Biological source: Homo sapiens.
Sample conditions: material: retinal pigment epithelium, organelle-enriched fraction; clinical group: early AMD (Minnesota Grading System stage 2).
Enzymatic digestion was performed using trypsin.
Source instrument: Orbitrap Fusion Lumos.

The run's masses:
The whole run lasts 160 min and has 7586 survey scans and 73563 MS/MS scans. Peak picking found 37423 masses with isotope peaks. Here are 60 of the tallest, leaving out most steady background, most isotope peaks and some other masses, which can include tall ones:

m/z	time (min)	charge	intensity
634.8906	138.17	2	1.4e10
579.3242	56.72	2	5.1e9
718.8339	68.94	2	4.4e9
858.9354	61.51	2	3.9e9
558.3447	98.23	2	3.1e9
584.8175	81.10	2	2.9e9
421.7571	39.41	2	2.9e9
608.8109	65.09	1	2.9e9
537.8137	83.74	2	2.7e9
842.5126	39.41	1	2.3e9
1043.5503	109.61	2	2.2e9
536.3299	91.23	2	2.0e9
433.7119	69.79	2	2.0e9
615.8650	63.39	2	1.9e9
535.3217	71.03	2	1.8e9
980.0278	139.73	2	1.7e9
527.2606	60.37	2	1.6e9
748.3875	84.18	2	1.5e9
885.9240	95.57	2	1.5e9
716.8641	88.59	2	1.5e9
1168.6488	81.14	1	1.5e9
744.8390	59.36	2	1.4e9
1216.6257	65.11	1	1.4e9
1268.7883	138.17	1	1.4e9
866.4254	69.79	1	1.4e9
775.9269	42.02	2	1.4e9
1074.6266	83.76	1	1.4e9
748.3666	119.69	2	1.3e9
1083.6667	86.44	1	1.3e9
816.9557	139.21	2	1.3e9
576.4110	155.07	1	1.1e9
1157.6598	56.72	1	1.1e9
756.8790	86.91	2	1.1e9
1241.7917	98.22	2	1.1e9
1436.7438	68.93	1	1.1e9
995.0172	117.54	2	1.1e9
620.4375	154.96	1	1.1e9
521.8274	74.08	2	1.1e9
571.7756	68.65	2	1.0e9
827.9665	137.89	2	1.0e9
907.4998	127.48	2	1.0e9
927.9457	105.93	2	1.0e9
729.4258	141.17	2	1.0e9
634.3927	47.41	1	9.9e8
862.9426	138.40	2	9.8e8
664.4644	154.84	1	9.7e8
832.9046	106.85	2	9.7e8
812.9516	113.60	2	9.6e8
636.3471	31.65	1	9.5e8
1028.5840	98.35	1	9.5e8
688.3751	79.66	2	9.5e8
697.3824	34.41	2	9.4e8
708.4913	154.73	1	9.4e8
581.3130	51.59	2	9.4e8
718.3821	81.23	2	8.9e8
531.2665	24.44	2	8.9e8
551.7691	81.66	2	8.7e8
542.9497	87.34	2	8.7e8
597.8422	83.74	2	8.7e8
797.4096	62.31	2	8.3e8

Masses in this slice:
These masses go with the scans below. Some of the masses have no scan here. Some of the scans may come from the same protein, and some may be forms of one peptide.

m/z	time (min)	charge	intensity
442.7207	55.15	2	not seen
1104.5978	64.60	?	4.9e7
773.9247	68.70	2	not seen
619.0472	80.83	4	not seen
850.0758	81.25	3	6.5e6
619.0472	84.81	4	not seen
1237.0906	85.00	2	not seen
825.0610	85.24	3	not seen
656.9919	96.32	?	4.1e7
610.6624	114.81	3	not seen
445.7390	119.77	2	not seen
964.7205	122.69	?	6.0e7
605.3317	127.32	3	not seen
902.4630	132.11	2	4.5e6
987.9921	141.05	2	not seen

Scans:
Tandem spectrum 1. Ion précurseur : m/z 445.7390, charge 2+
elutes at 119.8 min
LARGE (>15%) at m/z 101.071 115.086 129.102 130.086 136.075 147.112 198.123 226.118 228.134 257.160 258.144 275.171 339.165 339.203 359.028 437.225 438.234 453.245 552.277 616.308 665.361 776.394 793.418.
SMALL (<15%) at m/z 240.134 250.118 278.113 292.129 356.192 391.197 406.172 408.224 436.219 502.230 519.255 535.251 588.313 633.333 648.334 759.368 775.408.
Interpreted peaks: 101.07 (immonium Q), 129.10 (y1-H2O), 130.09 (y1-NH3), 136.08 (immonium Y), 147.11 (y1), 198.12 (a2), 226.12 (b2), 228.13 (internal-IN), 250.12 (internal-NY-CO), 257.16 (y2-H2O), 258.14 (y2-NH3), 275.17 (y2), 278.11 (internal-NY), 292.13 (internal-YQ), 339.20 (b3), 356.19 (internal-QIN), 391.20 (internal-INY), 406.17 (internal-NYQ), 436.22 (b4-NH3), 437.23 (precursor-NH3 2+), 438.23 (y3), 453.25 (b4), 519.26 (internal-QINY), 535.25 (y4-NH3), 552.28 (y4), 588.31 (a5), 616.31 (b5), 648.33 (y5-NH3), 665.36 (y5), 776.39 (y6-NH3), 793.42 (y6)
Ranking:
1) PQINYQK [high, 99%]
Source protein: Retinoid isomerohydrolase (RPE65, Q16518)

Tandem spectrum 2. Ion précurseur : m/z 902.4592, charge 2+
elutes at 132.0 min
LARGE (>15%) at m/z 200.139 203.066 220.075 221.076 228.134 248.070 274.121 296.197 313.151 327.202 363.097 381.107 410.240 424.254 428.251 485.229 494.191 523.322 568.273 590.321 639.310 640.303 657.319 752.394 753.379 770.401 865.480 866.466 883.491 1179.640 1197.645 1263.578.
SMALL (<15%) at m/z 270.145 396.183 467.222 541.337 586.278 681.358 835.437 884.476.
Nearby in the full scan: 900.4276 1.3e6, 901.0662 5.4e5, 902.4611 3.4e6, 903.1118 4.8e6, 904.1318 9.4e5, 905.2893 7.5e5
Interpreted peaks: 200.14 (a2), 203.07 (y2-H2O), 220.08 (internal-C(cam)S-CO), 221.08 (y2), 228.13 (b2), 248.07 (internal-C(cam)S), 274.12 (internal-LC(cam)), 313.15 (internal-PNT), 327.20 (b3), 363.10 (y3-H2O), 381.11 (y3), 410.24 (b4-H2O), 428.25 (b4), 494.19 (y4), 523.32 (b5-H2O), 541.34 (b5), 586.28 (internal-PNTTAT), 1179.64 (b12-H2O), 1197.65 (b12), 1263.58 (y12)
Ranking:
1) NLVTLPNTTATAILC(cam)SD [high, 99%]
Source protein: Retinoid isomerohydrolase (RPE65, Q16518)

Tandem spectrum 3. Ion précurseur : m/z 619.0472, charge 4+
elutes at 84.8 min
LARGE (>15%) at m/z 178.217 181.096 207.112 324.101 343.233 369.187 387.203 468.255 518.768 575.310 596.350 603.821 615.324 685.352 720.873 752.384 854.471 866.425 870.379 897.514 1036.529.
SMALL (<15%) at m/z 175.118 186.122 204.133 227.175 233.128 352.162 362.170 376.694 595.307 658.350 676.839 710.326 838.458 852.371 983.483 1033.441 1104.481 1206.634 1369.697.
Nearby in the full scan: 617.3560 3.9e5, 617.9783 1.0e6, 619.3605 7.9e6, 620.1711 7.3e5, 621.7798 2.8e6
Interpreted peaks: 175.12 (y1), 186.12 (internal-GK), 324.10 (b2), 352.16 (y3-NH3), 362.17 (internal-PYT), 369.19 (y3), 376.69 (y6 2+), 468.26 (y4), 518.77 (y9 2+), 575.31 (y10 2+), 595.31 (y11-NH3 2+), 603.82 (y11 2+), 615.32 (y5), 676.84 (y12-NH3 2+), 685.35 (y12 2+), 710.33 (b12-H2O 2+), 720.87 (y13 2+), 752.38 (y6), 852.37 (b7-H2O), 866.43 (y7), 870.38 (b7), 1033.44 (b8), 1036.53 (y9), 1104.48 (b9), 1206.63 (y11), 1369.70 (y12)
Ranking:
1) YC(cam)GKPYTYAYGLGLNHFVPD(-h2o)R [fairly high, 85%]
Source protein: Retinoid isomerohydrolase (RPE65, Q16518)

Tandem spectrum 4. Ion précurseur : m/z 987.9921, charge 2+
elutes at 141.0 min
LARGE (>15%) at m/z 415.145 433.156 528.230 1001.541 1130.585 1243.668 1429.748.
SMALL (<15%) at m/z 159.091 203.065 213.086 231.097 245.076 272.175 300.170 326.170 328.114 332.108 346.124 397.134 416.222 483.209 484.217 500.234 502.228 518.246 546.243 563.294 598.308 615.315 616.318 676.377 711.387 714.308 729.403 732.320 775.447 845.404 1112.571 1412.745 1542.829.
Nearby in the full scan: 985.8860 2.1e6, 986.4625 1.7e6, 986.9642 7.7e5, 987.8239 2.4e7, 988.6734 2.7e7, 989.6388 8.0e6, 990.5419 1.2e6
Interpreted peaks: 159.09 (immonium W), 203.07 (b2), 213.09 (internal-ET-H2O), 231.10 (internal-ET), 245.08 (internal-DE), 272.18 (y2), 300.17 (internal-IW), 326.17 (internal-PEV), 328.11 (internal-DET-H2O), 332.11 (b3), 346.12 (internal-DET), 415.15 (b4-H2O), 416.22 (y4), 433.16 (b4), 518.25 (a5), 528.23 (b5-H2O), 546.24 (b5), 563.29 (y5), 676.38 (y6), 714.31 (b6-H2O), 732.32 (b6), 775.45 (y7), 845.40 (b7), 1001.54 (y9), 1112.57 (y10-H2O), 1130.59 (y10), 1243.67 (y11), 1429.75 (y12), 1542.83 (y13)
Ranking:
1) SDETIWLEPEVLFSGPR [high, 99%]
Source protein: Retinoid isomerohydrolase (RPE65, Q16518)

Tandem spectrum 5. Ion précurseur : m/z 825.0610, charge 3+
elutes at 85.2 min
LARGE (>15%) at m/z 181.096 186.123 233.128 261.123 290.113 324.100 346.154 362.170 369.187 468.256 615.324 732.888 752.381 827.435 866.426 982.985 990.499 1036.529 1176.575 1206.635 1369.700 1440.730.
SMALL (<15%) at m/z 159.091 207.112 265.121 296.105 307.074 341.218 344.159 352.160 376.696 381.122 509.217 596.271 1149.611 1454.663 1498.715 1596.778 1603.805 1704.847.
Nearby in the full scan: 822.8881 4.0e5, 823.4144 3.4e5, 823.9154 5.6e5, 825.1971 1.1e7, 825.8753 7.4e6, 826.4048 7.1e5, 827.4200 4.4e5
Same neutral mass as scan 3, in a different charge state and at about the same time. Recurring here: scan 3's y4, y5, y6, y6 2+, y7, y9, y11 and y12.
Interpreted peaks: 186.12 (internal-GK), 233.13 (internal-PY-CO), 261.12 (internal-PY), 296.11 (a2), 324.10 (b2), 341.22 (internal-GLGL), 344.16 (internal-PYT-H2O), 346.15 (internal-C(cam)GK), 352.16 (y3-NH3), 362.17 (internal-PYT), 369.19 (y3), 376.70 (y6 2+), 381.12 (b3), 468.26 (y4), 509.22 (b4), 596.27 (internal-PYTYA), 615.32 (y5), 752.38 (y6), 866.43 (y7), 982.99 (y17 2+), 1036.53 (y9), 1149.61 (y10), 1206.64 (y11), 1369.70 (y12), 1440.73 (y13), 1603.81 (y14), 1704.85 (y15)
Ranking:
1) YC(cam)GKPYTYAYGLGLNHFVPD(-h2o)R [fairly high, 85%]
Source protein: Retinoid isomerohydrolase (RPE65, Q16518)

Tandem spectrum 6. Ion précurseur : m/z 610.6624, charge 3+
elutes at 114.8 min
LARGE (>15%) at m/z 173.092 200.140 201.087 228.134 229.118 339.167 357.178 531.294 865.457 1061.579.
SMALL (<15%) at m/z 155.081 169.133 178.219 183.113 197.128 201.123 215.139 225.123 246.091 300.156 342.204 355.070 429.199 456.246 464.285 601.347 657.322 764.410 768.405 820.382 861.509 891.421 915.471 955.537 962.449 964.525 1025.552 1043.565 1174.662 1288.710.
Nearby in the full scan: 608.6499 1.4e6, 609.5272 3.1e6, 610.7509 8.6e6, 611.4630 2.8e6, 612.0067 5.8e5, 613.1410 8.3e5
Interpreted peaks: 169.13 (internal-PV-CO), 173.09 (a2), 183.11 (internal-VT-H2O), 197.13 (internal-PV), 200.14 (internal-IN-CO), 201.09 (b2), 201.12 (internal-VT), 228.13 (internal-IN), 229.12 (internal-EV), 300.16 (b3), 339.17 (internal-EIN-H2O), 342.20 (internal-VEI), 357.18 (internal-EIN), 429.20 (b4), 456.25 (internal-VEIN), 464.29 (y4), 531.29 (y9 2+), 764.41 (y6), 865.46 (y7), 964.53 (y8), 1043.57 (y9-H2O), 1061.58 (y9), 1174.66 (y10), 1288.71 (y11)
Ranking:
1) AEVEINIPVTFH(ox)GLFK [low, 45%]
Source protein: Retinoid isomerohydrolase (RPE65, Q16518), if the peptide is right

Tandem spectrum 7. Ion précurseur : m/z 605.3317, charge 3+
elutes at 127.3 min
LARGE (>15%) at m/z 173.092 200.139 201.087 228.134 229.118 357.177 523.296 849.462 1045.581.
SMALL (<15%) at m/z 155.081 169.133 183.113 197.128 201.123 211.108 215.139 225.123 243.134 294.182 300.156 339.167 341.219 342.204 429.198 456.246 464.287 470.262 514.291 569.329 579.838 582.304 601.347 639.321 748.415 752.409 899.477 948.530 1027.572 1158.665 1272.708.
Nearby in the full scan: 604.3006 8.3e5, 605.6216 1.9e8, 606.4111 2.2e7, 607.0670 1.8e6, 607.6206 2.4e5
Interpreted peaks: 169.13 (internal-PV-CO), 173.09 (a2), 183.11 (internal-VT-H2O), 197.13 (internal-PV), 200.14 (internal-IN-CO), 201.09 (b2), 201.12 (internal-VT), 211.11 (internal-EV-H2O), 215.14 (internal-EI-CO), 225.12 (internal-EI-H2O), 228.13 (internal-IN), 229.12 (internal-EV), 243.13 (internal-EI), 294.18 (y2), 300.16 (b3), 339.17 (internal-EIN-H2O), 341.22 (internal-INI), 342.20 (internal-VEI), 357.18 (internal-EIN), 429.20 (b4), 456.25 (internal-VEIN), 464.29 (y4), 470.26 (internal-EINI), 514.29 (y9-H2O 2+), 523.30 (y9 2+), 579.84 (y10 2+), 582.30 (internal-PVTFH), 601.35 (y5), 639.32 (internal-PVTFHG), 748.42 (y6), 849.46 (y7), 948.53 (y8), 1027.57 (y9-H2O), 1045.58 (y9), 1158.67 (y10), 1272.71 (y11)
Ranking:
1) AEVEINIPVTFHGLFK [high, 99%]
Source protein: Retinoid isomerohydrolase (RPE65, Q16518)

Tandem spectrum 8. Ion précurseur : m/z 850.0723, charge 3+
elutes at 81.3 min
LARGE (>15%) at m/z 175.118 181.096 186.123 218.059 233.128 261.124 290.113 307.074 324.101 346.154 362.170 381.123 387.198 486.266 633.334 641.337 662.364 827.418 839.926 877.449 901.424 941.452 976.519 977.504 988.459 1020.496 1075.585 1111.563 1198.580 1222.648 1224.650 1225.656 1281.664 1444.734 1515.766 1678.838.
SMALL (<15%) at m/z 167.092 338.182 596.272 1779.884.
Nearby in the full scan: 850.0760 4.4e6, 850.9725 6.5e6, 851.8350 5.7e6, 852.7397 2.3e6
Compared with scan 5, the neutral mass is about 75.03 Da heavier. The peaks in common include scan 5's b2 and b3. Moved by the same mass: scan 5's y6 to 827.42, y7 to 941.45, y9 to 1111.56, y10 to 1224.65, y11 to 1281.66.
Interpreted peaks: 175.12 (y1), 186.12 (internal-GK), 218.06 (internal-C(cam)G), 233.13 (internal-PY-CO), 261.12 (internal-PY), 324.10 (b2), 346.15 (internal-C(cam)GK), 362.17 (internal-PYT), 381.12 (b3), 387.20 (y3), 486.27 (y4), 596.27 (internal-PYTYA), 633.33 (y5), 641.34 (y11 2+), 827.42 (y6), 839.93 (y14 2+), 941.45 (y7), 1020.50 (y17 2+), 1111.56 (y9), 1224.65 (y10), 1225.66 (y10 iso1), 1281.66 (y11), 1444.73 (y12), 1515.77 (y13), 1678.84 (y14), 1779.88 (y15)
Ranking:
1) YC(cam)GKPYTYAYGLGLNH(cam)FVPDR [fairly high, 90%]
Source protein: Retinoid isomerohydrolase (RPE65, Q16518)

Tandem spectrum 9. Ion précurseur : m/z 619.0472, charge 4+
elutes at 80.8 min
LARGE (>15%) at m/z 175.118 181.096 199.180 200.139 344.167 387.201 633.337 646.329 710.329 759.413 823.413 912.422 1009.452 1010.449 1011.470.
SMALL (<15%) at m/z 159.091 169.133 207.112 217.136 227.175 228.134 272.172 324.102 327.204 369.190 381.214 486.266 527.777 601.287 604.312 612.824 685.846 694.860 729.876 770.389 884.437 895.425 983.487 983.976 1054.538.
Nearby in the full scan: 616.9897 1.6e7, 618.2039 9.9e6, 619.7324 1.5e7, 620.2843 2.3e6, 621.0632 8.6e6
Against scan 8, this peptide measures about 75.04 Da lighter. Shared peaks include scan 8's b2, y1, y3, y4 and y5.
Interpreted peaks: 175.12 (y1), 200.14 (internal-LN-CO), 228.13 (internal-LN), 324.10 (b2), 369.19 (y3-H2O), 387.20 (y3), 486.27 (y4), 527.78 (y9 2+), 604.31 (y11-NH3 2+), 612.82 (y11 2+), 633.34 (y5), 685.85 (y12-NH3 2+), 710.33 (b12 2+), 729.88 (y13 2+), 770.39 (y6), 884.44 (y7), 912.42 (b16-NH3 2+), 1054.54 (y9)
Ranking:
1) YC(cam)GKPYT(-h2o)YAYGLGLNHFVPDR [medium, 80%]
Source protein: Retinoid isomerohydrolase (RPE65, Q16518), if the peptide is right

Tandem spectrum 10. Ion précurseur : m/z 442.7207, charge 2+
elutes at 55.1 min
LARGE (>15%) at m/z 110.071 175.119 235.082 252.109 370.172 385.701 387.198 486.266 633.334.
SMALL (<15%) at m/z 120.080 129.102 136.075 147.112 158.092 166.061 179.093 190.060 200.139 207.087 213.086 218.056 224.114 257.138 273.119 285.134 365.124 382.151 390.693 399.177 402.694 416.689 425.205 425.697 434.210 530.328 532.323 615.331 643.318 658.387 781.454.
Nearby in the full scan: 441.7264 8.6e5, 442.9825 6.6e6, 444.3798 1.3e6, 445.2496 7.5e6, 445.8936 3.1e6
Compared with scan 8, the neutral mass is about 1663.77 Da lighter. Recurring here: scan 8's y1, y3, y4 and y5.
Interpreted peaks: 110.07 (immonium H), 120.08 (immonium F), 158.09 (y1-NH3), 175.12 (y1), 213.09 (internal-PD), 224.11 (a2), 235.08 (b2-NH3), 252.11 (b2), 257.14 (internal-HF-CO), 273.12 (y2-NH3), 285.13 (internal-HF), 370.17 (y3-NH3), 382.15 (b3-NH3), 385.70 (y6 2+), 387.20 (y3), 399.18 (b3), 434.21 (precursor-NH3 2+), 486.27 (y4), 633.33 (y5)
Ranking:
1) NHFVPDR [high, 99%]
Source protein: Retinoid isomerohydrolase (RPE65, Q16518)

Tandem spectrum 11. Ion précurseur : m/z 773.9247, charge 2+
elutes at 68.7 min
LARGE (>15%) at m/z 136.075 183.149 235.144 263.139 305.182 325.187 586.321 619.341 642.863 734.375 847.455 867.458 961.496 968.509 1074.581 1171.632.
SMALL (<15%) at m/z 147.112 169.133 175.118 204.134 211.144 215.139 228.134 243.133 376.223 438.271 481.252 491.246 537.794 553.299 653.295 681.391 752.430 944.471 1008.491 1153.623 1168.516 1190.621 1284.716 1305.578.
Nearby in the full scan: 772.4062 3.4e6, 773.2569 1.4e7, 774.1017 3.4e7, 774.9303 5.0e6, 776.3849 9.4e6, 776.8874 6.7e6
Interpreted peaks: 136.08 (immonium Y), 147.11 (y1), 183.15 (internal-LP-CO), 204.13 (y2), 211.14 (internal-LP), 228.13 (internal-LN), 235.14 (a2), 263.14 (b2), 305.18 (y3), 325.19 (internal-PLN), 376.22 (b3), 438.27 (internal-LPLN), 481.25 (y9 2+), 491.25 (y5), 537.79 (y10 2+), 553.30 (internal-PLNID), 586.32 (y11 2+), 619.34 (y6), 642.86 (y12 2+), 681.39 (internal-PLNIDK), 734.38 (y7), 847.46 (y8), 944.47 (y9-NH3), 961.50 (y9), 1074.58 (y10), 1153.62 (y11-H2O), 1171.63 (y11), 1284.72 (y12)
Ranking:
1) YVLPLNIDKADTGK [high, 99%]
Source protein: Retinoid isomerohydrolase (RPE65, Q16518)

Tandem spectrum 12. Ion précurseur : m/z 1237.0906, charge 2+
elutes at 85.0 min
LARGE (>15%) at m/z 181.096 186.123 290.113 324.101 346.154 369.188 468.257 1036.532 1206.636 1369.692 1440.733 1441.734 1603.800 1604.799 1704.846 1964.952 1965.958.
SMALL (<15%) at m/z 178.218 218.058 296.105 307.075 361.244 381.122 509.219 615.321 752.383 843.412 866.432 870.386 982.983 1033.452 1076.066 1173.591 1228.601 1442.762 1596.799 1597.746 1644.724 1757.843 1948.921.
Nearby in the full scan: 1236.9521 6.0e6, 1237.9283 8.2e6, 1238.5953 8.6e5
The same neutral mass as scan 5, in a different charge state and at about the same time. Recurring here: that scan's y7, y9, y11, y12, y13, y14, y15 and y17 2+.
Interpreted peaks: 186.12 (internal-GK), 218.06 (internal-C(cam)G), 296.11 (a2), 324.10 (b2), 346.15 (internal-C(cam)GK), 369.19 (y3), 381.12 (b3), 468.26 (y4), 509.22 (b4), 615.32 (y5), 752.38 (y6), 866.43 (y7), 870.39 (b7), 982.98 (y17 2+), 1033.45 (b8), 1036.53 (y9), 1206.64 (y11), 1369.69 (y12), 1440.73 (y13), 1441.73 (y13 iso1), 1603.80 (y14), 1604.80 (y14 iso1), 1704.85 (y15), 1964.95 (y17), 1965.96 (y17 iso1)
Ranking:
1) YC(cam)GKPYTYAYGLGLNHFVPD(-h2o)R [medium, 80%]
Source protein: Retinoid isomerohydrolase (RPE65, Q16518), if the peptide is right

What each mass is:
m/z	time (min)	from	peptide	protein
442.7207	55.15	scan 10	NHFVPDR	RPE65
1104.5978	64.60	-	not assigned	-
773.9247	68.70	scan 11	YVLPLNIDKADTGK	RPE65
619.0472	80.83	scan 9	YC(cam)GKPYT(-h2o)YAYGLGLNHFVPDR (uncertain)	RPE65, if the peptide is right
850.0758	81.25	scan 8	YC(cam)GKPYTYAYGLGLNH(cam)FVPDR	RPE65
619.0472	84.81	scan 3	YC(cam)GKPYTYAYGLGLNHFVPD(-h2o)R	RPE65
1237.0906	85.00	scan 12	YC(cam)GKPYTYAYGLGLNHFVPD(-h2o)R (uncertain)	RPE65, if the peptide is right
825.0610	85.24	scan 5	YC(cam)GKPYTYAYGLGLNHFVPD(-h2o)R	RPE65
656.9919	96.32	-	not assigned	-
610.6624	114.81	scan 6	AEVEINIPVTFH(ox)GLFK (only a guess)	RPE65, if the peptide is right
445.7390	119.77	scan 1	PQINYQK	RPE65
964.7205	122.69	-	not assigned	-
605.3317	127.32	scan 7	AEVEINIPVTFHGLFK	RPE65
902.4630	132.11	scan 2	NLVTLPNTTATAILC(cam)SD	RPE65
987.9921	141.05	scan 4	SDETIWLEPEVLFSGPR	RPE65

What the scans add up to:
- Scans 1, 2, 3, 4, 5, 7, 8, 10 and 11: 7 peptides of Retinoid isomerohydrolase (RPE65, Q16518). These scans cover residues 368-413, 419-446 and 516-531 of its 533 residues. Scans 6, 9 and 12 may belong here too.